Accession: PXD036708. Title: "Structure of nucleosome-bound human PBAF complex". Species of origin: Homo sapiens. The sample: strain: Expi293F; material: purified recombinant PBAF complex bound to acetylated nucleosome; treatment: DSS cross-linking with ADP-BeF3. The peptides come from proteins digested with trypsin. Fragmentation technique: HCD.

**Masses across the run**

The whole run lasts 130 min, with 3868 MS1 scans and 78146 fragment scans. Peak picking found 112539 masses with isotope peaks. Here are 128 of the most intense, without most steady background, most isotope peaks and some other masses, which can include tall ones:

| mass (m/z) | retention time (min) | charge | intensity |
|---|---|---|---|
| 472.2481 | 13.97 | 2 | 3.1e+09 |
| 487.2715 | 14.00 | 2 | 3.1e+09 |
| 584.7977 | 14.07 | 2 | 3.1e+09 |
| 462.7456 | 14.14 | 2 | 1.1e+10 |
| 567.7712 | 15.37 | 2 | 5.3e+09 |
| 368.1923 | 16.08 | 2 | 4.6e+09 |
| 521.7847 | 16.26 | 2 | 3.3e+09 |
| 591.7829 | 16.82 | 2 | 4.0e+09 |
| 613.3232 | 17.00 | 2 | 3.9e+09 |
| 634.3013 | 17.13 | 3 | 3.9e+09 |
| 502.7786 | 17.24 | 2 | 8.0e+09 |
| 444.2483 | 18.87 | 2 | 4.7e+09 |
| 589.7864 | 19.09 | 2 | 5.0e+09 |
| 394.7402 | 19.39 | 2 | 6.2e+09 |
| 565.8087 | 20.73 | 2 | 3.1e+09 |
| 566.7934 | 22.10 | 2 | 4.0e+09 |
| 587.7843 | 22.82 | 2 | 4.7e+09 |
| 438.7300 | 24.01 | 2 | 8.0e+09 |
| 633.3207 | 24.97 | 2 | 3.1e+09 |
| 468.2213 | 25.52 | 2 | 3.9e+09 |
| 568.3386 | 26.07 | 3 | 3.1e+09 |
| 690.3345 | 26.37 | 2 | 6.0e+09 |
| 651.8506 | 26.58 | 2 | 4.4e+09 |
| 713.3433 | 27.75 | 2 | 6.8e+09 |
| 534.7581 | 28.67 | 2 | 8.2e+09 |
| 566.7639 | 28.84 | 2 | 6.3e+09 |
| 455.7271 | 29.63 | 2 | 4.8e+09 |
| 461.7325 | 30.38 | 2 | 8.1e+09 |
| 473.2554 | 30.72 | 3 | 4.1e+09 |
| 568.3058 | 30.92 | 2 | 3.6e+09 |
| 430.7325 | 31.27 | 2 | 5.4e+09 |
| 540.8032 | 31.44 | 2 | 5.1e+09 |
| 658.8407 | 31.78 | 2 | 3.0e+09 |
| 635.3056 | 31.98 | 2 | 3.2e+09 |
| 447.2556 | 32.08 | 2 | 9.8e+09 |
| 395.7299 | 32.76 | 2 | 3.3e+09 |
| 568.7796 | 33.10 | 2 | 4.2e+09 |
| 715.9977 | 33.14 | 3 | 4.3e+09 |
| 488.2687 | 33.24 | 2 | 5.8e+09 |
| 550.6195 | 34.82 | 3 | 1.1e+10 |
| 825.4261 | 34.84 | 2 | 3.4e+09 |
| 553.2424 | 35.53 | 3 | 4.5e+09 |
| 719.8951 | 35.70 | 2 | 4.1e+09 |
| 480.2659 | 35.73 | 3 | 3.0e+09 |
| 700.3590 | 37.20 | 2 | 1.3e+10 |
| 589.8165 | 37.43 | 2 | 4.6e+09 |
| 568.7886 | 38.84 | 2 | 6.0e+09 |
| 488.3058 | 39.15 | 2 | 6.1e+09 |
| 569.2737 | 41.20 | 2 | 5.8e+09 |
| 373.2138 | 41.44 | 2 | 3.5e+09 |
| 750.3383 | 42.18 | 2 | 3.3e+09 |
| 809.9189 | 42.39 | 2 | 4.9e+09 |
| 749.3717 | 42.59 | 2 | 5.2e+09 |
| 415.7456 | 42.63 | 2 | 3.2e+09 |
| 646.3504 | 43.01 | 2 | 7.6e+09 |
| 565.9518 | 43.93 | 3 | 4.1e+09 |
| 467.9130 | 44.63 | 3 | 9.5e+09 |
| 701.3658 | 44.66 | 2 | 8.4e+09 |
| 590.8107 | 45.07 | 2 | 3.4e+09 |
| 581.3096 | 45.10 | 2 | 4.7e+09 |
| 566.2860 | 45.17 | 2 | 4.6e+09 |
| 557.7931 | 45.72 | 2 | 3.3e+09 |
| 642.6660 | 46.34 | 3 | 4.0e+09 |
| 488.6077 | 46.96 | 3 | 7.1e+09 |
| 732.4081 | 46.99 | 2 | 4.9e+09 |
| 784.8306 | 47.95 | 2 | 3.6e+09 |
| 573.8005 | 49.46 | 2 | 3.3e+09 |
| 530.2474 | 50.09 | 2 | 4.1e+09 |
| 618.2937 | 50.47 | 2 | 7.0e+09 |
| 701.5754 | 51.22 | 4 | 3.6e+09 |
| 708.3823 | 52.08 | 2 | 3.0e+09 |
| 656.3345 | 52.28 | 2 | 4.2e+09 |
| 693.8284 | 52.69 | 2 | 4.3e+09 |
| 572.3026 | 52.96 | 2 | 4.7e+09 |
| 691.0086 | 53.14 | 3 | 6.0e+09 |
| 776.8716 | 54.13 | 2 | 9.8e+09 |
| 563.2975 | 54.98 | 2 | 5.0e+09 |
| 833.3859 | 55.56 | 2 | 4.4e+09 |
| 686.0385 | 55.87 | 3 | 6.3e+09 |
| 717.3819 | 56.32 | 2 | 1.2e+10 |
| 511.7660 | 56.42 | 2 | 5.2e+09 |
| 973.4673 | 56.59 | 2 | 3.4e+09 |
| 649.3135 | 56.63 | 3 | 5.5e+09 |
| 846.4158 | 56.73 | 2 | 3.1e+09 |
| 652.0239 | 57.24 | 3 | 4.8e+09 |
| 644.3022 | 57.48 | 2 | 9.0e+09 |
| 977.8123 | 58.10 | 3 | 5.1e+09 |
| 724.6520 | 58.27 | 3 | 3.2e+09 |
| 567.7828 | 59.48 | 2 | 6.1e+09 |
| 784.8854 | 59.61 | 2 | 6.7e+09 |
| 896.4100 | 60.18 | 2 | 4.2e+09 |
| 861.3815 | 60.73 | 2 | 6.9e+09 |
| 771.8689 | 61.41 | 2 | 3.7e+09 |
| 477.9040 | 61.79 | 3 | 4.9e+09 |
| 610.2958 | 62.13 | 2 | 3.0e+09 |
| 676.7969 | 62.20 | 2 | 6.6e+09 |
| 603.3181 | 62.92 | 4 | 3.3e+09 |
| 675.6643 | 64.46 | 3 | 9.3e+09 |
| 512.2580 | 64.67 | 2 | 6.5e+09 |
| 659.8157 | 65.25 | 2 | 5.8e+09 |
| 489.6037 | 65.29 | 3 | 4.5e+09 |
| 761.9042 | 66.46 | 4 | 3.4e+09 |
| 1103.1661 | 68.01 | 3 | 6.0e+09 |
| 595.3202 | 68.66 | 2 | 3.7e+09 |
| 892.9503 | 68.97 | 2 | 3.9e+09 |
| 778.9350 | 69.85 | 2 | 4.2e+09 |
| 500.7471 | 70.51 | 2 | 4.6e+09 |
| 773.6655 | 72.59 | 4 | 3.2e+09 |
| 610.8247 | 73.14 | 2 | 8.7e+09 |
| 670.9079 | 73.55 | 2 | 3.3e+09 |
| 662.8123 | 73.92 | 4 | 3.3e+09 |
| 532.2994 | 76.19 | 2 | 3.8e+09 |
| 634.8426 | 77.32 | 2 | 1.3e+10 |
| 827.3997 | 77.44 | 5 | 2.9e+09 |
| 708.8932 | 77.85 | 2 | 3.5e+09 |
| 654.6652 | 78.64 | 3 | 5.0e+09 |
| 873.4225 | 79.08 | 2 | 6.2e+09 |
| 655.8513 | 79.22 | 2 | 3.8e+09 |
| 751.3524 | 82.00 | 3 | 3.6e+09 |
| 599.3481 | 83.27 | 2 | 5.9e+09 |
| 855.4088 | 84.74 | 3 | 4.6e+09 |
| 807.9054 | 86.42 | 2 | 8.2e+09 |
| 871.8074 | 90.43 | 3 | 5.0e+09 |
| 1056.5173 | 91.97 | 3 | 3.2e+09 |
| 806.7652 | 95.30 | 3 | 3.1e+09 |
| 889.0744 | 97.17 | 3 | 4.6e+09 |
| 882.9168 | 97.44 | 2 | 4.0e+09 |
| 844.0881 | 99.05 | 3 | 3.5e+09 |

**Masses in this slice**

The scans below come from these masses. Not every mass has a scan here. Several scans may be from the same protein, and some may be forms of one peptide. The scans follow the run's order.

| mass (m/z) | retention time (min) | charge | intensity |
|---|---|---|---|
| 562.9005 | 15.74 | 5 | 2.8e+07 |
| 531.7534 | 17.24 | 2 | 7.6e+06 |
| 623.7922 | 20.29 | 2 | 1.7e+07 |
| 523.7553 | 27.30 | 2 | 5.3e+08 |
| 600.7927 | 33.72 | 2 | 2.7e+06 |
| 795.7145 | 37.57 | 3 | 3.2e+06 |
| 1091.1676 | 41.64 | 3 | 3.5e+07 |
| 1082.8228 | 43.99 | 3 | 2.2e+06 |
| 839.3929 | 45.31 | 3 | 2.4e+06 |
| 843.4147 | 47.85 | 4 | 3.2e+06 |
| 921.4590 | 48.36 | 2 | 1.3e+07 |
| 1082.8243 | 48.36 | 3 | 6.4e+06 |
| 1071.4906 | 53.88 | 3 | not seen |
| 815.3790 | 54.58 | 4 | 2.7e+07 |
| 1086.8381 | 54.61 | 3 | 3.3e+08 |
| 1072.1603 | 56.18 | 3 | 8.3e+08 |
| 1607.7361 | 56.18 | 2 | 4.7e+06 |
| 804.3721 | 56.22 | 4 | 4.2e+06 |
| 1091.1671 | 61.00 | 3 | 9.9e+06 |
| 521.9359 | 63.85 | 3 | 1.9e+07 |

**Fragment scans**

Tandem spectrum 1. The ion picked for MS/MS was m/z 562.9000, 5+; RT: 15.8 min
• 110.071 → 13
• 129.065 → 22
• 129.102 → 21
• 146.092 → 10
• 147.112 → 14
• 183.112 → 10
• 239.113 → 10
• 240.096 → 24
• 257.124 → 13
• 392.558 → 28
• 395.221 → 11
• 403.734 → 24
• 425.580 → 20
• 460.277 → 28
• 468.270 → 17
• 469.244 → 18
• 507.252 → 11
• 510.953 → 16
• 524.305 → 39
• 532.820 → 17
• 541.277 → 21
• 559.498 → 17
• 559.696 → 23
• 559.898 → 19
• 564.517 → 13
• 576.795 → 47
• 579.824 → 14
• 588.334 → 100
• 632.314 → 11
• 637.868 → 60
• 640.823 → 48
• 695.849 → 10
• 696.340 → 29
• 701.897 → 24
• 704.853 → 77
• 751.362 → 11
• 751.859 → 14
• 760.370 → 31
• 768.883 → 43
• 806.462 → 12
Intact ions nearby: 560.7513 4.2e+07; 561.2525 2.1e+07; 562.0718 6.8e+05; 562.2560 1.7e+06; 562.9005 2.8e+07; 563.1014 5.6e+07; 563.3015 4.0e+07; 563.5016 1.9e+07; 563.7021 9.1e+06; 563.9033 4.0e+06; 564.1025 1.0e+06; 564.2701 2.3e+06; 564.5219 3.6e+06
Rank 1: KRPAPQQIQQVQQQAVQNRN[Deamidated]HNAK
How sure: 15%
Other candidates: KRPAPQQIQQVQQQAVQN[Deamidated]RNHNAK - 15%; KRPAPQQIQQVQQQAVQNRNHN[Deamidated]AK - 10%
The doubt is over which residue is modified.
Source protein: SWI/SNF-related matrix-associated actin-dependent regulator of chromatin subfamily D member 1 (SMARCD1, Q96GM5), if the peptide is right
Peak labels (best match):
• 110.071 → 13 [Imm-H]
• 129.065 → 22 [unassigned]
• 129.102 → 21 [y1-H2O]
• 146.092 → 10 [unassigned]
• 147.112 → 14 [y1]
• 183.112 → 10 [unassigned]
• 239.113 → 10 [unassigned]
• 240.096 → 24 [unassigned]
• 257.124 → 13 [internal-QQ]
• 392.558 → 28 [b10^3+]
• 395.221 → 11 [b7-NH3^2+]
• 403.734 → 24 [b7^2+]
• 425.580 → 20 [b11^3+]
• 460.277 → 28 [b8^2+]
• 468.270 → 17 [b12^3+]
• 469.244 → 18 [unassigned]
• 507.252 → 11 [unassigned]
• 510.953 → 16 [b13^3+]
• 524.305 → 39 [b9^2+]
• 532.820 → 17 [unassigned]
• 541.277 → 21 [y9^2+]
• 559.498 → 17 [p-NH3^5+]
• 559.696 → 23 [p-NH3^5+ isotope]
• 559.898 → 19 [p-NH3^5+ 2nd isotope]
• 564.517 → 13 [unassigned]
• 576.795 → 47 [y10^2+]
• 579.824 → 14 [b10-NH3^2+]
• 588.334 → 100 [b10^2+]
• 632.314 → 11 [y11-NH3^2+]
• 637.868 → 60 [b11^2+]
• 640.823 → 48 [y11^2+]
• 695.849 → 10 [unassigned]
• 696.340 → 29 [y12-NH3^2+]
• 701.897 → 24 [b12^2+]
• 704.853 → 77 [y12^2+]
• 751.362 → 11 [unassigned]
• 751.859 → 14 [unassigned]
• 760.370 → 31 [y13-NH3^2+]
• 768.883 → 43 [y13^2+]
• 806.462 → 12 [b7]

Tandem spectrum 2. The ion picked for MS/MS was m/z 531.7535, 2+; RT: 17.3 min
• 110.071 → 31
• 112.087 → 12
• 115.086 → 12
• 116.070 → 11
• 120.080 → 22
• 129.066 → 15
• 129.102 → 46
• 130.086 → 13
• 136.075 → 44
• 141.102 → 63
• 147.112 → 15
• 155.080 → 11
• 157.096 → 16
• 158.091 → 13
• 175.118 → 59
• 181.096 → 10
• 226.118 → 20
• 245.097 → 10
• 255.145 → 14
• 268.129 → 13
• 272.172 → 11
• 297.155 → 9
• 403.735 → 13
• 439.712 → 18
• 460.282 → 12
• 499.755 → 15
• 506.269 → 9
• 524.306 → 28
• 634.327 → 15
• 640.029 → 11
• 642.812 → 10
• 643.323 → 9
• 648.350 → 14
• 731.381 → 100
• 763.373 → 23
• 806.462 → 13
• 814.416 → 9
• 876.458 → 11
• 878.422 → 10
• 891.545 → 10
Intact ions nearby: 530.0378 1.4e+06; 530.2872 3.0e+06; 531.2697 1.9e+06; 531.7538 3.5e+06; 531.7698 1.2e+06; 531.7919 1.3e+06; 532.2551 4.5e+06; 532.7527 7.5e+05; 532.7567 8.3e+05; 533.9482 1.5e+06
Rank 1: SPM[Oxidation]PGAAYPR
How sure: 99%
Source protein: SWI/SNF-related matrix-associated actin-dependent regulator of chromatin subfamily D member 1 (SMARCD1, Q96GM5)
Peak labels:
• 110.071 → 31 [unassigned]
• 112.087 → 12 [Imm-R-NH3]
• 115.086 → 12 [unassigned]
• 116.070 → 11 [unassigned]
• 120.080 → 22 [unassigned]
• 129.066 → 15 [unassigned]
• 129.102 → 46 [unassigned]
• 130.086 → 13 [unassigned]
• 136.075 → 44 [Imm-Y]
• 141.102 → 63 [unassigned]
• 147.112 → 15 [unassigned]
• 155.080 → 11 [unassigned]
• 157.096 → 16 [a2]
• 158.091 → 13 [y1-NH3]
• 175.118 → 59 [y1]
• 181.096 → 10 [unassigned]
• 226.118 → 20 [internal-PGA]
• 245.097 → 10 [unassigned]
• 255.145 → 14 [y2-NH3]
• 268.129 → 13 [b3-CH4SO]
• 272.172 → 11 [y2]
• 297.155 → 9 [internal-PGAA]
• 403.735 → 13 [unassigned]
• 439.712 → 18 [y8^2+]
• 460.282 → 12 [unassigned]
• 499.755 → 15 [p-CH4SO^2+]
• 506.269 → 9 [y4]
• 524.306 → 28 [unassigned]
• 634.327 → 15 [y6]
• 640.029 → 11 [unassigned]
• 642.812 → 10 [unassigned]
• 643.323 → 9 [unassigned]
• 648.350 → 14 [unassigned]
• 731.381 → 100 [y7]
• 763.373 → 23 [unassigned]
• 806.462 → 13 [unassigned]
• 814.416 → 9 [y8-CH4SO]
• 876.458 → 11 [unassigned]
• 878.422 → 10 [y8]
• 891.545 → 10 [unassigned]

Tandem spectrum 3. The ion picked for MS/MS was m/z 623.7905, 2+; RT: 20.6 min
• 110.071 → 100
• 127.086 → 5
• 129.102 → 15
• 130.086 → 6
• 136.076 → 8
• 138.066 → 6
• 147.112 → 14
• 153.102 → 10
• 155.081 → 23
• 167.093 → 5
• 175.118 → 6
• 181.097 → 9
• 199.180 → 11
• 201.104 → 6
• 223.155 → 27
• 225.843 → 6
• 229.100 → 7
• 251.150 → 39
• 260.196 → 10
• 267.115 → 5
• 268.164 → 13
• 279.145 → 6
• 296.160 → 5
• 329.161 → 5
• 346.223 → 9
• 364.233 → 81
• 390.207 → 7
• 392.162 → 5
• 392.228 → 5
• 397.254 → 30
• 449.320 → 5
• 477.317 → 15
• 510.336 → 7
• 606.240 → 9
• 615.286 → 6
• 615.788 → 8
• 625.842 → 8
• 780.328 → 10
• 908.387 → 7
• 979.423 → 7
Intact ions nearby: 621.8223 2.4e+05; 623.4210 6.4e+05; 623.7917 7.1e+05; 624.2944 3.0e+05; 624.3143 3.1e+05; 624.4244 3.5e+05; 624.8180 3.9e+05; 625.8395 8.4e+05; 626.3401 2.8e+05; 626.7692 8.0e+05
Rank 1: PGLAQSGMDQSR
How sure: 90%
Source protein: SWI/SNF-related matrix-associated actin-dependent regulator of chromatin subfamily D member 1 (SMARCD1, Q96GM5)
Peak labels:
• 110.071 → 100 [unassigned]
• 127.086 → 5 [a2]
• 129.102 → 15 [unassigned]
• 130.086 → 6 [unassigned]
• 136.076 → 8 [unassigned]
• 138.066 → 6 [unassigned]
• 147.112 → 14 [unassigned]
• 153.102 → 10 [unassigned]
• 155.081 → 23 [b2]
• 167.093 → 5 [unassigned]
• 175.118 → 6 [y1]
• 181.097 → 9 [unassigned]
• 199.180 → 11 [unassigned]
• 201.104 → 6 [unassigned]
• 223.155 → 27 [unassigned]
• 225.843 → 6 [unassigned]
• 229.100 → 7 [unassigned]
• 251.150 → 39 [unassigned]
• 260.196 → 10 [unassigned]
• 267.115 → 5 [unassigned]
• 268.164 → 13 [b3]
• 279.145 → 6 [unassigned]
• 296.160 → 5 [unassigned]
• 329.161 → 5 [unassigned]
• 346.223 → 9 [unassigned]
• 364.233 → 81 [unassigned]
• 390.207 → 7 [y3]
• 392.162 → 5 [unassigned]
• 392.228 → 5 [unassigned]
• 397.254 → 30 [unassigned]
• 449.320 → 5 [unassigned]
• 477.317 → 15 [unassigned]
• 510.336 → 7 [unassigned]
• 606.240 → 9 [unassigned]
• 615.286 → 6 [p-NH3^2+]
• 615.788 → 8 [p-NH3^2+ isotope]
• 625.842 → 8 [unassigned]
• 780.328 → 10 [y7]
• 908.387 → 7 [y8]
• 979.423 → 7 [y9]

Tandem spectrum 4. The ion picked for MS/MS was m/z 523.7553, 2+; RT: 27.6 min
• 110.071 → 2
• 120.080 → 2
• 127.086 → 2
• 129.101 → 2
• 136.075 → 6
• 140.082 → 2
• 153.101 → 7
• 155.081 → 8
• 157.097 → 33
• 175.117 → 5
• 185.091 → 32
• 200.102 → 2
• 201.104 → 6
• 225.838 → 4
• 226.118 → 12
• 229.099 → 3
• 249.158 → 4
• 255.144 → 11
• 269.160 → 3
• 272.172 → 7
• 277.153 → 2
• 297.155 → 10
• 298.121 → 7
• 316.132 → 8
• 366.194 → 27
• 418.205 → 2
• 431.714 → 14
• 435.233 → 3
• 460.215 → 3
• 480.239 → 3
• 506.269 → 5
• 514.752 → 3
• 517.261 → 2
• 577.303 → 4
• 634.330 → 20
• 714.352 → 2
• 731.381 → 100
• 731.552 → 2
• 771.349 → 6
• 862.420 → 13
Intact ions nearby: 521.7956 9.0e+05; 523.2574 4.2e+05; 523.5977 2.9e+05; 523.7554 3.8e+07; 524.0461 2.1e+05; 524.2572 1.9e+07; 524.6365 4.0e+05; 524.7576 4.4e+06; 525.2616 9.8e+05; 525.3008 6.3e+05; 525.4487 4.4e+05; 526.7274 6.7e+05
Against scan 2, the neutral mass is about 16.00 Da lighter. Shared peaks include that scan's y1, y2, y4, y6 and y7. Shifted by that mass, divided by the ion's charge: scan 2's y8 to 862.420, y8^2+ to 431.714.
Rank 1: SPMPGAAYPR
How sure: 99%
Source protein: SWI/SNF-related matrix-associated actin-dependent regulator of chromatin subfamily D member 1 (SMARCD1, Q96GM5)
Peak labels:
• 110.071 → 2 [unassigned]
• 120.080 → 2 [unassigned]
• 127.086 → 2 [internal-PG-CO]
• 129.101 → 2 [unassigned]
• 136.075 → 6 [Imm-Y]
• 140.082 → 2 [unassigned]
• 153.101 → 7 [unassigned]
• 155.081 → 8 [internal-PG]
• 157.097 → 33 [a2]
• 175.117 → 5 [y1]
• 185.091 → 32 [b2]
• 200.102 → 2 [internal-GAA]
• 201.104 → 6 [internal-PM-CO]
• 225.838 → 4 [unassigned]
• 226.118 → 12 [internal-PGA]
• 229.099 → 3 [internal-PM]
• 249.158 → 4 [unassigned]
• 255.144 → 11 [y2-NH3]
• 269.160 → 3 [unassigned]
• 272.172 → 7 [y2]
• 277.153 → 2 [unassigned]
• 297.155 → 10 [internal-PGAA]
• 298.121 → 7 [b3-H2O]
• 316.132 → 8 [b3]
• 366.194 → 27 [y7^2+]
• 418.205 → 2 [y3-NH3]
• 431.714 → 14 [y8^2+]
• 435.233 → 3 [y3]
• 460.215 → 3 [internal-PGAAY]
• 480.239 → 3 [y9^2+]
• 506.269 → 5 [y4]
• 514.752 → 3 [p-H2O^2+]
• 517.261 → 2 [unassigned]
• 577.303 → 4 [y5]
• 634.330 → 20 [y6]
• 714.352 → 2 [y7-NH3]
• 731.381 → 100 [y7]
• 731.552 → 2 [unassigned]
• 771.349 → 6 [unassigned]
• 862.420 → 13 [y8]

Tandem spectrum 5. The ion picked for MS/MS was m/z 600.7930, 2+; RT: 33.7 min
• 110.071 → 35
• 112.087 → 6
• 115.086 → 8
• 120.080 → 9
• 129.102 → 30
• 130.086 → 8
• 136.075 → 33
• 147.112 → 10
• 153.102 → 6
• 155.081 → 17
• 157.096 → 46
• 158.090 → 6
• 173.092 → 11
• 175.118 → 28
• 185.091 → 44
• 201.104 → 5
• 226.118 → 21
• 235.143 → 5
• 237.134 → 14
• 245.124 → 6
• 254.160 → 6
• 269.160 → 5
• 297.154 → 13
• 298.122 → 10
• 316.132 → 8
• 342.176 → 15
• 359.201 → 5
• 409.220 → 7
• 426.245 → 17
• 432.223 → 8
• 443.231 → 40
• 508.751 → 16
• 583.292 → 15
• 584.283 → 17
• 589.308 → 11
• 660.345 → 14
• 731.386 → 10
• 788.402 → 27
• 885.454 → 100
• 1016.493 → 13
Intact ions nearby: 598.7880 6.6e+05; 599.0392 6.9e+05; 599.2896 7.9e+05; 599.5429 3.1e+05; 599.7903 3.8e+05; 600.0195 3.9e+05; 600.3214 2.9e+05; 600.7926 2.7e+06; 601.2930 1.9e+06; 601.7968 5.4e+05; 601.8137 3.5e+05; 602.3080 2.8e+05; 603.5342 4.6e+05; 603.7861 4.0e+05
Against scan 4, this peptide measures about 154.08 Da heavier. Recurring here: that scan's b2 and b3. Shifted by that mass: scan 4's y2 to 426.245 (y4 here), y3 to 589.308 (y5 here), y4 to 660.345 (y6 here), y5 to 731.386 (y7 here), y6 to 788.402 (y8 here).
Rank 1: SPMPGAAYPRPG
How sure: 99%
Source protein: SWI/SNF-related matrix-associated actin-dependent regulator of chromatin subfamily D member 1 (SMARCD1, Q96GM5)
Peak labels:
• 110.071 → 35 [unassigned]
• 112.087 → 6 [Imm-R-NH3]
• 115.086 → 8 [unassigned]
• 120.080 → 9 [unassigned]
• 129.102 → 30 [unassigned]
• 130.086 → 8 [unassigned]
• 136.075 → 33 [Imm-Y]
• 147.112 → 10 [unassigned]
• 153.102 → 6 [unassigned]
• 155.081 → 17 [y2-H2O]
• 157.096 → 46 [a2]
• 158.090 → 6 [unassigned]
• 173.092 → 11 [y2]
• 175.118 → 28 [unassigned]
• 185.091 → 44 [b2]
• 201.104 → 5 [unassigned]
• 226.118 → 21 [internal-PGA]
• 235.143 → 5 [unassigned]
• 237.134 → 14 [unassigned]
• 245.124 → 6 [unassigned]
• 254.160 → 6 [internal-PR]
• 269.160 → 5 [unassigned]
• 297.154 → 13 [internal-PGAA]
• 298.122 → 10 [b3-H2O]
• 316.132 → 8 [b3]
• 342.176 → 15 [unassigned]
• 359.201 → 5 [unassigned]
• 409.220 → 7 [y4-NH3]
• 426.245 → 17 [y4]
• 432.223 → 8 [unassigned]
• 443.231 → 40 [y9^2+]
• 508.751 → 16 [y10^2+]
• 583.292 → 15 [unassigned]
• 584.283 → 17 [unassigned]
• 589.308 → 11 [y5]
• 660.345 → 14 [y6]
• 731.386 → 10 [y7]
• 788.402 → 27 [y8]
• 885.454 → 100 [y9]
• 1016.493 → 13 [y10]

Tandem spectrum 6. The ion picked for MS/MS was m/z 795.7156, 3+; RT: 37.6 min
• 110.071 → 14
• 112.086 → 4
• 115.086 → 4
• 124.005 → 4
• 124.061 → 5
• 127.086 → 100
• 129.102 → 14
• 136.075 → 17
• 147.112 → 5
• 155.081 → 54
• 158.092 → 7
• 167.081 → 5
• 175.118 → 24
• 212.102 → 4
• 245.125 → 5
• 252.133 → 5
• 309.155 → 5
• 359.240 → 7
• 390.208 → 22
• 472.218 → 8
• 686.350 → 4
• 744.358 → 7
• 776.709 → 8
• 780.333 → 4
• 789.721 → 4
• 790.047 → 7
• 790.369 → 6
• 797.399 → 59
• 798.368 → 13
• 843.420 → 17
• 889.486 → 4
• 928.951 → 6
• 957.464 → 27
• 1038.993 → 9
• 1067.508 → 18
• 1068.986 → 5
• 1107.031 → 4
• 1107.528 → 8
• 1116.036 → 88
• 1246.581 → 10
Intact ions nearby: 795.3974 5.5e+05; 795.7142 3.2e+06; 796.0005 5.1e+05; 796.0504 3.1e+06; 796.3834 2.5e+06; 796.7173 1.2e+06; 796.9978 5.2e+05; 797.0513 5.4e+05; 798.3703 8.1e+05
Against scan 3, this peptide measures about 1138.56 Da heavier. The peaks in common include scan 3's y1, y3 and y7.
Rank 1: GPPGYGGNPSVRPGLAQSGMDQSR
How sure: 90%
Source protein: SWI/SNF-related matrix-associated actin-dependent regulator of chromatin subfamily D member 1 (SMARCD1, Q96GM5)
Peak labels:
• 110.071 → 14 [unassigned]
• 112.086 → 4 [Imm-R-NH3]
• 115.086 → 4 [unassigned]
• 124.005 → 4 [unassigned]
• 124.061 → 5 [unassigned]
• 127.086 → 100 [a2]
• 129.102 → 14 [unassigned]
• 136.075 → 17 [Imm-Y]
• 147.112 → 5 [unassigned]
• 155.081 → 54 [b2]
• 158.092 → 7 [y1-NH3]
• 167.081 → 5 [unassigned]
• 175.118 → 24 [y1]
• 212.102 → 4 [internal-NP]
• 245.125 → 5 [y2-NH3]
• 252.133 → 5 [b3]
• 309.155 → 5 [b4]
• 359.240 → 7 [unassigned]
• 390.208 → 22 [y3]
• 472.218 → 8 [b5]
• 686.350 → 4 [unassigned]
• 744.358 → 7 [y22^3+]
• 776.709 → 8 [y23^3+]
• 780.333 → 4 [y7]
• 789.721 → 4 [unassigned]
• 790.047 → 7 [unassigned]
• 790.369 → 6 [unassigned]
• 797.399 → 59 [unassigned]
• 798.368 → 13 [unassigned]
• 843.420 → 17 [y16^2+]
• 889.486 → 4 [unassigned]
• 928.951 → 6 [y18^2+]
• 957.464 → 27 [y19^2+]
• 1038.993 → 9 [y20^2+]
• 1067.508 → 18 [y21^2+]
• 1068.986 → 5 [unassigned]
• 1107.031 → 4 [y22-H2O^2+]
• 1107.528 → 8 [y22-NH3^2+]
• 1116.036 → 88 [y22^2+]
• 1246.581 → 10 [y12]

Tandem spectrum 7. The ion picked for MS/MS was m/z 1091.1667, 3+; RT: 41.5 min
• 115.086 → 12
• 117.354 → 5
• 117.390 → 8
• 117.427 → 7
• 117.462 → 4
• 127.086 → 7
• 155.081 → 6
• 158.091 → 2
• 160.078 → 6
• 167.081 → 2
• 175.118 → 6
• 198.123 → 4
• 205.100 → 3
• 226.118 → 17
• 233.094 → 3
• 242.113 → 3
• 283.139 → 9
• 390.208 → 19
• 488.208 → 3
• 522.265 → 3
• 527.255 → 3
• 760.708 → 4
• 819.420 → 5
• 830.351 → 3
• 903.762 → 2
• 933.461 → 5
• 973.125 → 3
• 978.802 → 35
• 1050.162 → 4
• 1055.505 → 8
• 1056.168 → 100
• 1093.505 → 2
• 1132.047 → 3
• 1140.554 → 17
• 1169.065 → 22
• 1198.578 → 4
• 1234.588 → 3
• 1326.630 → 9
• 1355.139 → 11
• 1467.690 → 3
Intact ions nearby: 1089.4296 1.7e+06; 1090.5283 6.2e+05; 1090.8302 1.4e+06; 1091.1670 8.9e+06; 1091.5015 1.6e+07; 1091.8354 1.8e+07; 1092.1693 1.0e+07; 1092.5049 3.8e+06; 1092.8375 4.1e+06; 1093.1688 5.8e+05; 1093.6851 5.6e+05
Rank 1: not identified

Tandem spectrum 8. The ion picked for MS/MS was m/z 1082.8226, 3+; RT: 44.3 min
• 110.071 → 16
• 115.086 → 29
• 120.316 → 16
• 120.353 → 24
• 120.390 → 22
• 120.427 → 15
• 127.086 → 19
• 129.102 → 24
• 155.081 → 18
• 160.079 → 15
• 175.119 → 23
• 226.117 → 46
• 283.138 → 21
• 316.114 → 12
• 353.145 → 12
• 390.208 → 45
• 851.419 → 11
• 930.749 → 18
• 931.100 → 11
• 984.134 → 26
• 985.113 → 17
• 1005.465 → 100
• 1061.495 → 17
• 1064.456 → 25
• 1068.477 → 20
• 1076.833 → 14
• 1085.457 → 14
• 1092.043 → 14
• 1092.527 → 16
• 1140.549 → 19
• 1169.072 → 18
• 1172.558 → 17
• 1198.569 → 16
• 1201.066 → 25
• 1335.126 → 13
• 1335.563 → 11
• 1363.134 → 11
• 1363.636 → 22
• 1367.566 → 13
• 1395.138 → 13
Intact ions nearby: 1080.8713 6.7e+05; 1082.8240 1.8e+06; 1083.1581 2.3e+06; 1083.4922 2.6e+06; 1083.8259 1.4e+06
Rank 1: MTPQGPSM[Oxidation]GPPGYGGNPSVRPGLAQSGM[Oxidation]DQSR
How sure: 55%
Source protein: SWI/SNF-related matrix-associated actin-dependent regulator of chromatin subfamily D member 1 (SMARCD1, Q96GM5), if the peptide is right
Peak labels:
• 110.071 → 16 [unassigned]
• 115.086 → 29 [unassigned]
• 120.316 → 16 [unassigned]
• 120.353 → 24 [unassigned]
• 120.390 → 22 [unassigned]
• 120.427 → 15 [unassigned]
• 127.086 → 19 [unassigned]
• 129.102 → 24 [unassigned]
• 155.081 → 18 [unassigned]
• 160.079 → 15 [unassigned]
• 175.119 → 23 [y1]
• 226.117 → 46 [unassigned]
• 283.138 → 21 [internal-PQG]
• 316.114 → 12 [unassigned]
• 353.145 → 12 [unassigned]
• 390.208 → 45 [y3]
• 851.419 → 11 [y16^2+]
• 930.749 → 18 [unassigned]
• 931.100 → 11 [unassigned]
• 984.134 → 26 [unassigned]
• 985.113 → 17 [unassigned]
• 1005.465 → 100 [y30^3+]
• 1061.495 → 17 [p-CH4SO^3+]
• 1064.456 → 25 [unassigned]
• 1068.477 → 20 [unassigned]
• 1076.833 → 14 [p-H2O^3+]
• 1085.457 → 14 [unassigned]
• 1092.043 → 14 [unassigned]
• 1092.527 → 16 [unassigned]
• 1140.549 → 19 [unassigned]
• 1169.072 → 18 [y24-CH4SO^2+]
• 1172.558 → 17 [y23^2+]
• 1198.569 → 16 [unassigned]
• 1201.066 → 25 [y24^2+]
• 1335.126 → 13 [unassigned]
• 1335.563 → 11 [unassigned]
• 1363.134 → 11 [y28-CH4SO^2+]
• 1363.636 → 22 [y28-CH4SO^2+ isotope]
• 1367.566 → 13 [unassigned]
• 1395.138 → 13 [y28^2+]

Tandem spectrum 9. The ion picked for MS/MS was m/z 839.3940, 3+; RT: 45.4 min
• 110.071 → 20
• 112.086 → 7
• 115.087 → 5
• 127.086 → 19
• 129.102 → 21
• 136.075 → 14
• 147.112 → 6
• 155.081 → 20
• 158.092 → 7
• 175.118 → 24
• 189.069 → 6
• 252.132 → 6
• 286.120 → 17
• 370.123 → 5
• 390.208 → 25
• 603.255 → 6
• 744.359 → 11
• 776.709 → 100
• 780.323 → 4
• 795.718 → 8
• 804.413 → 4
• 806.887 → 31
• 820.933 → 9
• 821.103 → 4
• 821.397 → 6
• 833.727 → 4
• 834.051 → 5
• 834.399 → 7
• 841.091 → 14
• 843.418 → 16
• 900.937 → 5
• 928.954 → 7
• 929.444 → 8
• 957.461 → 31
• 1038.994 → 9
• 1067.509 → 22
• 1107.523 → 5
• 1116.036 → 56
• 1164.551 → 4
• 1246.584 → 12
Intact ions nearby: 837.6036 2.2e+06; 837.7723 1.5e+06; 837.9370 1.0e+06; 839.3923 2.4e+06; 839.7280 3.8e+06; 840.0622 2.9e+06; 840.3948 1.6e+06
Compared with scan 6, this peptide measures about 131.04 Da heavier. Recurring here: that scan's y16^2+, y18^2+, y19^2+, y20^2+, y21^2+, y22^2+, y22^3+ and y23^3+. Shifted by that mass: scan 6's b2 to 286.120 (b3 here), b5 to 603.255 (b6 here).
Rank 1: MGPPGYGGNPSVRPGLAQSGMDQSR
How sure: 90%
Source protein: SWI/SNF-related matrix-associated actin-dependent regulator of chromatin subfamily D member 1 (SMARCD1, Q96GM5)
Peak labels:
• 110.071 → 20 [unassigned]
• 112.086 → 7 [Imm-R-NH3]
• 115.087 → 5 [unassigned]
• 127.086 → 19 [internal-GP-CO]
• 129.102 → 21 [unassigned]
• 136.075 → 14 [Imm-Y]
• 147.112 → 6 [unassigned]
• 155.081 → 20 [internal-GP]
• 158.092 → 7 [y1-NH3]
• 175.118 → 24 [y1]
• 189.069 → 6 [b2]
• 252.132 → 6 [internal-GPP]
• 286.120 → 17 [b3]
• 370.123 → 5 [unassigned]
• 390.208 → 25 [y3]
• 603.255 → 6 [b6]
• 744.359 → 11 [y22^3+]
• 776.709 → 100 [y23^3+]
• 780.323 → 4 [y7]
• 795.718 → 8 [y24^3+]
• 804.413 → 4 [unassigned]
• 806.887 → 31 [unassigned]
• 820.933 → 9 [unassigned]
• 821.103 → 4 [unassigned]
• 821.397 → 6 [unassigned]
• 833.727 → 4 [p-NH3^3+]
• 834.051 → 5 [unassigned]
• 834.399 → 7 [unassigned]
• 841.091 → 14 [unassigned]
• 843.418 → 16 [y16^2+]
• 900.937 → 5 [unassigned]
• 928.954 → 7 [y18^2+]
• 929.444 → 8 [unassigned]
• 957.461 → 31 [y19^2+]
• 1038.994 → 9 [y20^2+]
• 1067.509 → 22 [y21^2+]
• 1107.523 → 5 [y22-NH3^2+]
• 1116.036 → 56 [y22^2+]
• 1164.551 → 4 [y23^2+]
• 1246.584 → 12 [y12]

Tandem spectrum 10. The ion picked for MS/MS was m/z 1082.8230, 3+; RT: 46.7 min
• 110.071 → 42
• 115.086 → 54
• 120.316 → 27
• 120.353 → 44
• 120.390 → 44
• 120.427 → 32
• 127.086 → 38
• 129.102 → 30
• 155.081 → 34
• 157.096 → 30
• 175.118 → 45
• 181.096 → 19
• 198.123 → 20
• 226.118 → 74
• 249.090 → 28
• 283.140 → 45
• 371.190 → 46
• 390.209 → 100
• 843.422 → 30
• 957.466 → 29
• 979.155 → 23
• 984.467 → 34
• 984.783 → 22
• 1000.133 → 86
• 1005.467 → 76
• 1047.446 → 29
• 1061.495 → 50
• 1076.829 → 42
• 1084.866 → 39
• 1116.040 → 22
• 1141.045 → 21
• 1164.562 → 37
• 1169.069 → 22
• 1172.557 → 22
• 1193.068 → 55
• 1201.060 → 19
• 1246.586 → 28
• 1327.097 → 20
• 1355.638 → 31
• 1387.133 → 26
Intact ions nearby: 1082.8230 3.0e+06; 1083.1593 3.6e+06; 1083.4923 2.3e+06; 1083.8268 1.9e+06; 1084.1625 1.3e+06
Compared with scan 9, this peptide measures about 730.29 Da heavier. The peaks in common include that scan's y1, y3, y12, y16^2+, y19^2+, y22^2+ and y23^2+.
Rank 1: M[Oxidation]TPQGPSM[Oxidation]GPPGYGGNPSVRPGLAQSGMDQSR
How sure: 90%
Source protein: SWI/SNF-related matrix-associated actin-dependent regulator of chromatin subfamily D member 1 (SMARCD1, Q96GM5)
Peak labels:
• 110.071 → 42 [unassigned]
• 115.086 → 54 [unassigned]
• 120.316 → 27 [unassigned]
• 120.353 → 44 [unassigned]
• 120.390 → 44 [unassigned]
• 120.427 → 32 [unassigned]
• 127.086 → 38 [unassigned]
• 129.102 → 30 [unassigned]
• 155.081 → 34 [unassigned]
• 157.096 → 30 [unassigned]
• 175.118 → 45 [y1]
• 181.096 → 19 [unassigned]
• 198.123 → 20 [unassigned]
• 226.118 → 74 [unassigned]
• 249.090 → 28 [b2]
• 283.140 → 45 [internal-PQG]
• 371.190 → 46 [unassigned]
• 390.209 → 100 [y3]
• 843.422 → 30 [y16^2+]
• 957.466 → 29 [y19^2+]
• 979.155 → 23 [unassigned]
• 984.467 → 34 [unassigned]
• 984.783 → 22 [unassigned]
• 1000.133 → 86 [y30^3+]
• 1005.467 → 76 [unassigned]
• 1047.446 → 29 [unassigned]
• 1061.495 → 50 [p-CH4SO^3+]
• 1076.829 → 42 [p-H2O^3+]
• 1084.866 → 39 [unassigned]
• 1116.040 → 22 [y22^2+]
• 1141.045 → 21 [unassigned]
• 1164.562 → 37 [y23^2+]
• 1169.069 → 22 [unassigned]
• 1172.557 → 22 [unassigned]
• 1193.068 → 55 [y24^2+]
• 1201.060 → 19 [unassigned]
• 1246.586 → 28 [y12]
• 1327.097 → 20 [unassigned]
• 1355.638 → 31 [unassigned]
• 1387.133 → 26 [y28^2+]

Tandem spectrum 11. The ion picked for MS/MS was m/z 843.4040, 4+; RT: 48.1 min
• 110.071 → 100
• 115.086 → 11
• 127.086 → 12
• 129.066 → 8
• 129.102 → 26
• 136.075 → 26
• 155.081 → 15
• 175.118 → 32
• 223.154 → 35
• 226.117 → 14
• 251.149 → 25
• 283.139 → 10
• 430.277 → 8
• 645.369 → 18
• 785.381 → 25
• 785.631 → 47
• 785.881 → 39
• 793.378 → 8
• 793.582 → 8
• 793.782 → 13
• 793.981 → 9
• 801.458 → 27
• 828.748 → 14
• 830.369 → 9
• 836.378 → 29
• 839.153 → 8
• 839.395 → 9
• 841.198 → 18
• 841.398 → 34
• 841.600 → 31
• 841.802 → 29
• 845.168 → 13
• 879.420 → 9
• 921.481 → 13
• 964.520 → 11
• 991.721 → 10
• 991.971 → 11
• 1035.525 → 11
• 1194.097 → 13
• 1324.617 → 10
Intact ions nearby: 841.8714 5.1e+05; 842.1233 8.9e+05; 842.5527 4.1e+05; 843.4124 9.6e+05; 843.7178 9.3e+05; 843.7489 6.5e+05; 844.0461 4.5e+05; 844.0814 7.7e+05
Rank 1: MTPQGPSMGPPGYGGNPSVRPGLAQSGMDQSR[Dimethyl]K
How sure: 20%
Other candidates: MTPQGPSMGPPGYGGNPSVR[Dimethyl]PGLAQSGMDQSRK - 15%
The doubt is over which residue is modified.
Source protein: SWI/SNF-related matrix-associated actin-dependent regulator of chromatin subfamily D member 1 (SMARCD1, Q96GM5), if the peptide is right
Peak labels (best match):
• 110.071 → 100 [unassigned]
• 115.086 → 11 [unassigned]
• 127.086 → 12 [unassigned]
• 129.066 → 8 [unassigned]
• 129.102 → 26 [y1-H2O]
• 136.075 → 26 [Imm-Y]
• 155.081 → 15 [unassigned]
• 175.118 → 32 [unassigned]
• 223.154 → 35 [unassigned]
• 226.117 → 14 [unassigned]
• 251.149 → 25 [unassigned]
• 283.139 → 10 [unassigned]
• 430.277 → 8 [unassigned]
• 645.369 → 18 [unassigned]
• 785.381 → 25 [y31^4+]
• 785.631 → 47 [y31^4+ isotope]
• 785.881 → 39 [y31^4+ 2nd isotope]
• 793.378 → 8 [unassigned]
• 793.582 → 8 [unassigned]
• 793.782 → 13 [unassigned]
• 793.981 → 9 [unassigned]
• 801.458 → 27 [unassigned]
• 828.748 → 14 [y24^3+]
• 830.369 → 9 [unassigned]
• 836.378 → 29 [unassigned]
• 839.153 → 8 [p-NH3^4+]
• 839.395 → 9 [unassigned]
• 841.198 → 18 [unassigned]
• 841.398 → 34 [unassigned]
• 841.600 → 31 [unassigned]
• 841.802 → 29 [unassigned]
• 845.168 → 13 [unassigned]
• 879.420 → 9 [unassigned]
• 921.481 → 13 [y17^2+]
• 964.520 → 11 [unassigned]
• 991.721 → 10 [unassigned]
• 991.971 → 11 [unassigned]
• 1035.525 → 11 [y20^2+]
• 1194.097 → 13 [y23^2+]
• 1324.617 → 10 [unassigned]

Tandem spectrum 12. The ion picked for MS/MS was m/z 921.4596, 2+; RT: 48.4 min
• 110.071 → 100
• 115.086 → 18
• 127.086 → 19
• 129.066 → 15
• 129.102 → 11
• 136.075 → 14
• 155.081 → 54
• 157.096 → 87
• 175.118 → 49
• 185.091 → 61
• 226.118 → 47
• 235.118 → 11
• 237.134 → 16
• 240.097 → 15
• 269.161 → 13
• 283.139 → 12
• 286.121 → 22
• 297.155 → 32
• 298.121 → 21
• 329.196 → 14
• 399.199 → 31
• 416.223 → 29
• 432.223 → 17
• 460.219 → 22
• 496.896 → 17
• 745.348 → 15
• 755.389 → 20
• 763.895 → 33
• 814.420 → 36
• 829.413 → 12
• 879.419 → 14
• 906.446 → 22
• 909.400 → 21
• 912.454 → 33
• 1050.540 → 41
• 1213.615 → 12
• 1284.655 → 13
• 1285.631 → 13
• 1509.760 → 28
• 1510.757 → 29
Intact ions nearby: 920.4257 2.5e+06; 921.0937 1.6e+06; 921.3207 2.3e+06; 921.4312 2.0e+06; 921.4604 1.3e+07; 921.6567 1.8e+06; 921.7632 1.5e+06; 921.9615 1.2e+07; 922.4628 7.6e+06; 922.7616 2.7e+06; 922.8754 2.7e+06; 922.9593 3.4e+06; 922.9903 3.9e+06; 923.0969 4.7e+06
Relative to scan 5, the neutral mass is about 641.33 Da heavier. Recurring here: scan 5's b2. Moved by the same mass, divided by the ion's charge: that scan's y2 to 814.420 (y8 here), y9^2+ to 763.895 (y15^2+ here), y10^2+ to 829.413 (y16^2+ here).
Rank 1: SPMPGAAYPRPGMLPGSR
How sure: 90%
Source protein: SWI/SNF-related matrix-associated actin-dependent regulator of chromatin subfamily D member 1 (SMARCD1, Q96GM5)
Peak labels:
• 110.071 → 100 [unassigned]
• 115.086 → 18 [unassigned]
• 127.086 → 19 [internal-PG-CO]
• 129.066 → 15 [internal-GA]
• 129.102 → 11 [unassigned]
• 136.075 → 14 [Imm-Y]
• 155.081 → 54 [internal-PG]
• 157.096 → 87 [a2]
• 175.118 → 49 [y1]
• 185.091 → 61 [b2]
• 226.118 → 47 [internal-PGA]
• 235.118 → 11 [unassigned]
• 237.134 → 16 [unassigned]
• 240.097 → 15 [unassigned]
• 269.161 → 13 [unassigned]
• 283.139 → 12 [unassigned]
• 286.121 → 22 [internal-MPG]
• 297.155 → 32 [internal-PGAA]
• 298.121 → 21 [b3-H2O]
• 329.196 → 14 [unassigned]
• 399.199 → 31 [y4-NH3]
• 416.223 → 29 [y4]
• 432.223 → 17 [unassigned]
• 460.219 → 22 [internal-PGAAY]
• 496.896 → 17 [unassigned]
• 745.348 → 15 [unassigned]
• 755.389 → 20 [unassigned]
• 763.895 → 33 [y15^2+]
• 814.420 → 36 [y8]
• 829.413 → 12 [y16^2+]
• 879.419 → 14 [unassigned]
• 906.446 → 22 [unassigned]
• 909.400 → 21 [unassigned]
• 912.454 → 33 [p-H2O^2+]
• 1050.540 → 41 [y10-NH3]
• 1213.615 → 12 [y11-NH3]
• 1284.655 → 13 [y12-NH3]
• 1285.631 → 13 [unassigned]
• 1509.760 → 28 [y15-NH3]
• 1510.757 → 29 [y15-NH3 isotope]

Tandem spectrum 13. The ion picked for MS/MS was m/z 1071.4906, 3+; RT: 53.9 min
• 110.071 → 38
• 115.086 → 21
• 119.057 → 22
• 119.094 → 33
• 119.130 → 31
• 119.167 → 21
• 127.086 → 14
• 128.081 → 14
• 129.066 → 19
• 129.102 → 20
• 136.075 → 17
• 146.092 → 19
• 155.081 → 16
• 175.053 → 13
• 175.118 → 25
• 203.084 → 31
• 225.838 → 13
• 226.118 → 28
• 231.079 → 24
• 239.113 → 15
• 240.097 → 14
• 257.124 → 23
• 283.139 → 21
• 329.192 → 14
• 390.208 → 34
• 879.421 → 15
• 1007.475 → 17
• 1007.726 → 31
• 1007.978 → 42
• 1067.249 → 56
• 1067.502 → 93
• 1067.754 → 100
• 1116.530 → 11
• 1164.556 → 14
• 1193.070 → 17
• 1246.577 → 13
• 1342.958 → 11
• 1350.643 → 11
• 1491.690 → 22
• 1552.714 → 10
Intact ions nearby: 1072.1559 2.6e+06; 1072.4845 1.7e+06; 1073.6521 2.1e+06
Rank 1: M[Oxidation]T[Dehydrated]PQGPSMGPPGYGGNPSVRPGLAQSGMDQSR
How sure: 40%
Source protein: SWI/SNF-related matrix-associated actin-dependent regulator of chromatin subfamily D member 1 (SMARCD1, Q96GM5), if the peptide is right
Peak labels:
• 110.071 → 38 [unassigned]
• 115.086 → 21 [unassigned]
• 119.057 → 22 [unassigned]
• 119.094 → 33 [unassigned]
• 119.130 → 31 [unassigned]
• 119.167 → 21 [unassigned]
• 127.086 → 14 [unassigned]
• 128.081 → 14 [unassigned]
• 129.066 → 19 [unassigned]
• 129.102 → 20 [unassigned]
• 136.075 → 17 [Imm-Y]
• 146.092 → 19 [unassigned]
• 155.081 → 16 [unassigned]
• 175.053 → 13 [unassigned]
• 175.118 → 25 [y1]
• 203.084 → 31 [a2]
• 225.838 → 13 [unassigned]
• 226.118 → 28 [unassigned]
• 231.079 → 24 [b2]
• 239.113 → 15 [unassigned]
• 240.097 → 14 [unassigned]
• 257.124 → 23 [unassigned]
• 283.139 → 21 [internal-PQG]
• 329.192 → 14 [unassigned]
• 390.208 → 34 [y3]
• 879.421 → 15 [unassigned]
• 1007.475 → 17 [unassigned]
• 1007.726 → 31 [unassigned]
• 1007.978 → 42 [unassigned]
• 1067.249 → 56 [unassigned]
• 1067.502 → 93 [y21^2+]
• 1067.754 → 100 [unassigned]
• 1116.530 → 11 [unassigned]
• 1164.556 → 14 [y23^2+]
• 1193.070 → 17 [y24^2+]
• 1246.577 → 13 [y12]
• 1342.958 → 11 [unassigned]
• 1350.643 → 11 [y27^2+]
• 1491.690 → 22 [y30^2+]
• 1552.714 → 10 [unassigned]

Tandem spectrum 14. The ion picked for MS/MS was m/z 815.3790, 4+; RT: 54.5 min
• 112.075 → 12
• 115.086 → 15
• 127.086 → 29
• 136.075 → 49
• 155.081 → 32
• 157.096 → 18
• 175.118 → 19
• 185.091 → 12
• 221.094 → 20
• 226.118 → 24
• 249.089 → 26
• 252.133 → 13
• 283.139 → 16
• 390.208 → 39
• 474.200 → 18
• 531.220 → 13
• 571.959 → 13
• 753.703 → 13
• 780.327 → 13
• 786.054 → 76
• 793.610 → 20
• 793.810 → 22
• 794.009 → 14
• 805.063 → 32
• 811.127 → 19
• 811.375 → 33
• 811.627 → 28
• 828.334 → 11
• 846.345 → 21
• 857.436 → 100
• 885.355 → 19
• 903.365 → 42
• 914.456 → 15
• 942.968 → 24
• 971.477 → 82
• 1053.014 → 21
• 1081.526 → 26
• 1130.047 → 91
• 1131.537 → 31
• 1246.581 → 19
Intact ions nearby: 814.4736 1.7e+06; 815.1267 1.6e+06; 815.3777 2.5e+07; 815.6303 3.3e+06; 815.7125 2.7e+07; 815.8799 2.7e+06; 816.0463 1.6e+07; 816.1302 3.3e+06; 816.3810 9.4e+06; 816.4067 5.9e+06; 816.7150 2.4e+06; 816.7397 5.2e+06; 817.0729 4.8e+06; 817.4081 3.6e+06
Compared with scan 10, the neutral mass is about 12.04 Da heavier. Shared peaks include that scan's b2, y1, y3 and y12.
Rank 1: M[Oxidation]TPQGPSMGPPGYGGNPSVR[Dimethyl]PGLAQSGMDQSR
How sure: 85%
Source protein: SWI/SNF-related matrix-associated actin-dependent regulator of chromatin subfamily D member 1 (SMARCD1, Q96GM5)
Peak labels:
• 112.075 → 12 [unassigned]
• 115.086 → 15 [unassigned]
• 127.086 → 29 [internal-GP-CO]
• 136.075 → 49 [Imm-Y]
• 155.081 → 32 [internal-GP]
• 157.096 → 18 [unassigned]
• 175.118 → 19 [y1]
• 185.091 → 12 [b2-CH4SO]
• 221.094 → 20 [a2]
• 226.118 → 24 [internal-PQ]
• 249.089 → 26 [b2]
• 252.133 → 13 [internal-GPP]
• 283.139 → 16 [internal-PQG]
• 390.208 → 39 [y3]
• 474.200 → 18 [b4]
• 531.220 → 13 [b5]
• 571.959 → 13 [y16^3+]
• 753.703 → 13 [y22^3+]
• 780.327 → 13 [y7]
• 786.054 → 76 [y23^3+]
• 793.610 → 20 [unassigned]
• 793.810 → 22 [unassigned]
• 794.009 → 14 [unassigned]
• 805.063 → 32 [y24^3+]
• 811.127 → 19 [p-NH3^4+]
• 811.375 → 33 [p-NH3^4+ isotope]
• 811.627 → 28 [p-NH3^4+ 2nd isotope]
• 828.334 → 11 [b8-H2O]
• 846.345 → 21 [b8]
• 857.436 → 100 [y16^2+]
• 885.355 → 19 [b9-H2O]
• 903.365 → 42 [b9]
• 914.456 → 15 [y17^2+]
• 942.968 → 24 [y18^2+]
• 971.477 → 82 [y19^2+]
• 1053.014 → 21 [y20^2+]
• 1081.526 → 26 [y21^2+]
• 1130.047 → 91 [y22^2+]
• 1131.537 → 31 [unassigned]
• 1246.581 → 19 [y12]

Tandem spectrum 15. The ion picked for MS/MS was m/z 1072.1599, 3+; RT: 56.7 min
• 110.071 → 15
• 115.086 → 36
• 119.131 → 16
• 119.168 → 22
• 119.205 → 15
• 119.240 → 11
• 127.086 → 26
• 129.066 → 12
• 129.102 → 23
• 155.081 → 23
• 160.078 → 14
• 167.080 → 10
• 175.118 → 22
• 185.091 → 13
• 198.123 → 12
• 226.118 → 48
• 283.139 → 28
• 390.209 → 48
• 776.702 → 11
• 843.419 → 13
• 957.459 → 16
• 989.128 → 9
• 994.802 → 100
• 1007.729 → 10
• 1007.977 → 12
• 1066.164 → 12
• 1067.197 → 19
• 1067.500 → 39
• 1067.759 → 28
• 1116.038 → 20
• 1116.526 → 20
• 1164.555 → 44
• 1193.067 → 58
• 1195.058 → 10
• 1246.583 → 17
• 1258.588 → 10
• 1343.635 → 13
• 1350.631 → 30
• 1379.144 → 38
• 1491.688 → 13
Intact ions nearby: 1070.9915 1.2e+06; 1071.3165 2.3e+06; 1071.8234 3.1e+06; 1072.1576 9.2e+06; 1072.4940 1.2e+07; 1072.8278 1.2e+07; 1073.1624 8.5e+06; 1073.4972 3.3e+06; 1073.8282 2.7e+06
Compared with scan 10, the neutral mass is about 31.99 Da lighter. The peaks in common include scan 10's y1, y3, y12, y16^2+, y19^2+, y22^2+, y23^2+ and y24^2+.
Rank 1: MTPQGPSMGPPGYGGNPSVRPGLAQSGMDQSR
How sure: 90%
Source protein: SWI/SNF-related matrix-associated actin-dependent regulator of chromatin subfamily D member 1 (SMARCD1, Q96GM5)
Peak labels:
• 110.071 → 15 [unassigned]
• 115.086 → 36 [unassigned]
• 119.131 → 16 [unassigned]
• 119.168 → 22 [unassigned]
• 119.205 → 15 [unassigned]
• 119.240 → 11 [unassigned]
• 127.086 → 26 [internal-GP-CO]
• 129.066 → 12 [unassigned]
• 129.102 → 23 [unassigned]
• 155.081 → 23 [internal-GP]
• 160.078 → 14 [unassigned]
• 167.080 → 10 [internal-PS-H2O]
• 175.118 → 22 [y1]
• 185.091 → 13 [internal-PS]
• 198.123 → 12 [internal-PQ-CO]
• 226.118 → 48 [internal-PQ]
• 283.139 → 28 [internal-PQG]
• 390.209 → 48 [y3]
• 776.702 → 11 [unassigned]
• 843.419 → 13 [y16^2+]
• 957.459 → 16 [y19^2+]
• 989.128 → 9 [unassigned]
• 994.802 → 100 [y30^3+]
• 1007.729 → 10 [unassigned]
• 1007.977 → 12 [unassigned]
• 1066.164 → 12 [p-H2O^3+]
• 1067.197 → 19 [unassigned]
• 1067.500 → 39 [y21^2+]
• 1067.759 → 28 [unassigned]
• 1116.038 → 20 [y22^2+]
• 1116.526 → 20 [unassigned]
• 1164.555 → 44 [y23^2+]
• 1193.067 → 58 [y24^2+]
• 1195.058 → 10 [unassigned]
• 1246.583 → 17 [y12]
• 1258.588 → 10 [y25^2+]
• 1343.635 → 13 [unassigned]
• 1350.631 → 30 [y27^2+]
• 1379.144 → 38 [y28^2+]
• 1491.688 → 13 [y30^2+]

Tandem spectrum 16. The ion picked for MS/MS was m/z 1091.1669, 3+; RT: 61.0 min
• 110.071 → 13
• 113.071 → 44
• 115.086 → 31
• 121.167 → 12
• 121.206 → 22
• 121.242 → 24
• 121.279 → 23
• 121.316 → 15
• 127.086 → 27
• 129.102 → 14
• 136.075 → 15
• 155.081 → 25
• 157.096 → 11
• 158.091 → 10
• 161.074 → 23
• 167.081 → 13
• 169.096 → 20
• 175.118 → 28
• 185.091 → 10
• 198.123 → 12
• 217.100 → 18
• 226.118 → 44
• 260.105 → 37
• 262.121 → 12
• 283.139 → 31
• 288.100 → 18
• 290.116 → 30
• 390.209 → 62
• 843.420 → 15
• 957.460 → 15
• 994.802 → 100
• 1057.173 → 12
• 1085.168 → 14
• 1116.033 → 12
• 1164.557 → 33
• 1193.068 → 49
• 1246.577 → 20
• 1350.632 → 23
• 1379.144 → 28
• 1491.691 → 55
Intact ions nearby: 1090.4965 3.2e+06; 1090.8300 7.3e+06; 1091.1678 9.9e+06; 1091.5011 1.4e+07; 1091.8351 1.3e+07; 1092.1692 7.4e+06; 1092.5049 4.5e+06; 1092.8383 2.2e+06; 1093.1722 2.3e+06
Rank 1: [Carbamidomethyl]-MTPQGPSMGPPGYGGNPSVRPGLAQSGMDQSR
How sure: 25%
Other candidates: M[Carbamidomethyl]TPQGPSMGPPGYGGNPSVRPGLAQSGMDQSR - 10%
The doubt is over which residue is modified.
Source protein: SWI/SNF-related matrix-associated actin-dependent regulator of chromatin subfamily D member 1 (SMARCD1, Q96GM5), if the peptide is right
Peak labels (best match):
• 110.071 → 13 [unassigned]
• 113.071 → 44 [unassigned]
• 115.086 → 31 [unassigned]
• 121.167 → 12 [unassigned]
• 121.206 → 22 [unassigned]
• 121.242 → 24 [unassigned]
• 121.279 → 23 [unassigned]
• 121.316 → 15 [unassigned]
• 127.086 → 27 [internal-GP-CO]
• 129.102 → 14 [unassigned]
• 136.075 → 15 [Imm-Y]
• 155.081 → 25 [internal-GP]
• 157.096 → 11 [internal-PS-CO]
• 158.091 → 10 [y1-NH3]
• 161.074 → 23 [a1]
• 167.081 → 13 [internal-PS-H2O]
• 169.096 → 20 [unassigned]
• 175.118 → 28 [y1]
• 185.091 → 10 [internal-PS]
• 198.123 → 12 [internal-PQ-CO]
• 217.100 → 18 [unassigned]
• 226.118 → 44 [internal-PQ]
• 260.105 → 37 [unassigned]
• 262.121 → 12 [a2]
• 283.139 → 31 [internal-PQG]
• 288.100 → 18 [unassigned]
• 290.116 → 30 [b2]
• 390.209 → 62 [y3]
• 843.420 → 15 [y16^2+]
• 957.460 → 15 [y19^2+]
• 994.802 → 100 [y30^3+]
• 1057.173 → 12 [unassigned]
• 1085.168 → 14 [p-H2O^3+]
• 1116.033 → 12 [y22^2+]
• 1164.557 → 33 [y23^2+]
• 1193.068 → 49 [y24^2+]
• 1246.577 → 20 [y12]
• 1350.632 → 23 [y27^2+]
• 1379.144 → 28 [y28^2+]
• 1491.691 → 55 [y30^2+]

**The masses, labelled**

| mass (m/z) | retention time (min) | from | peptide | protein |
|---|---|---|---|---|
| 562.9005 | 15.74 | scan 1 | KRPAPQQIQQVQQQAVQNRN[Deamidated]HNAK (only a guess) | SMARCD1, if the peptide is right |
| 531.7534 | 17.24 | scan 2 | SPM[Oxidation]PGAAYPR | SMARCD1 |
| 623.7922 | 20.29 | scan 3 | PGLAQSGMDQSR | SMARCD1 |
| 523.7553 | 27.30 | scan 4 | SPMPGAAYPR | SMARCD1 |
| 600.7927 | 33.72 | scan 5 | SPMPGAAYPRPG | SMARCD1 |
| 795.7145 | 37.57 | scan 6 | GPPGYGGNPSVRPGLAQSGMDQSR | SMARCD1 |
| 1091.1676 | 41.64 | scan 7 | no label | - |
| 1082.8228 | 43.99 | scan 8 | MTPQGPSM[Oxidation]GPPGYGGNPSVRPGLAQSGM[Oxidation]DQSR (uncertain) | SMARCD1, if the peptide is right |
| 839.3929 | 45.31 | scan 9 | MGPPGYGGNPSVRPGLAQSGMDQSR | SMARCD1 |
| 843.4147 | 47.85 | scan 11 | MTPQGPSMGPPGYGGNPSVRPGLAQSGMDQSR[Dimethyl]K (only a guess) | SMARCD1, if the peptide is right |
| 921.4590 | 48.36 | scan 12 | SPMPGAAYPRPGMLPGSR | SMARCD1 |
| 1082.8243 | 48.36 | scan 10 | M[Oxidation]TPQGPSM[Oxidation]GPPGYGGNPSVRPGLAQSGMDQSR | SMARCD1 |
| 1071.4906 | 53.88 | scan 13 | M[Oxidation]T[Dehydrated]PQGPSMGPPGYGGNPSVRPGLAQSGMDQSR (only a guess) | SMARCD1, if the peptide is right |
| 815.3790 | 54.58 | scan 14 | M[Oxidation]TPQGPSMGPPGYGGNPSVR[Dimethyl]PGLAQSGMDQSR | SMARCD1 |
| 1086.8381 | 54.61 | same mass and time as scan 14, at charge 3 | M[Oxidation]TPQGPSMGPPGYGGNPSVR[Dimethyl]PGLAQSGMDQSR | SMARCD1 |
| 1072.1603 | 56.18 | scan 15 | MTPQGPSMGPPGYGGNPSVRPGLAQSGMDQSR | SMARCD1 |
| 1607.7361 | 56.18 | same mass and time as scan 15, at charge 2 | MTPQGPSMGPPGYGGNPSVRPGLAQSGMDQSR | SMARCD1 |
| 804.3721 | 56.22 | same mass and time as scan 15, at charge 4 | MTPQGPSMGPPGYGGNPSVRPGLAQSGMDQSR | SMARCD1 |
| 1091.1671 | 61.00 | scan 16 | [Carbamidomethyl]-MTPQGPSMGPPGYGGNPSVRPGLAQSGMDQSR (only a guess) | SMARCD1, if the peptide is right |
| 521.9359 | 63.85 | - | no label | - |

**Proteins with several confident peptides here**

- Scans 2, 3, 4, 5, 6, 9, 10, 12, 14 and 15: 7 peptides of SWI/SNF-related matrix-associated actin-dependent regulator of chromatin subfamily D member 1 (SMARCD1, Q96GM5). These scans cover residues 51-100 of its 515 residues. Scans 1, 8, 11, 13 and 16 may belong here too.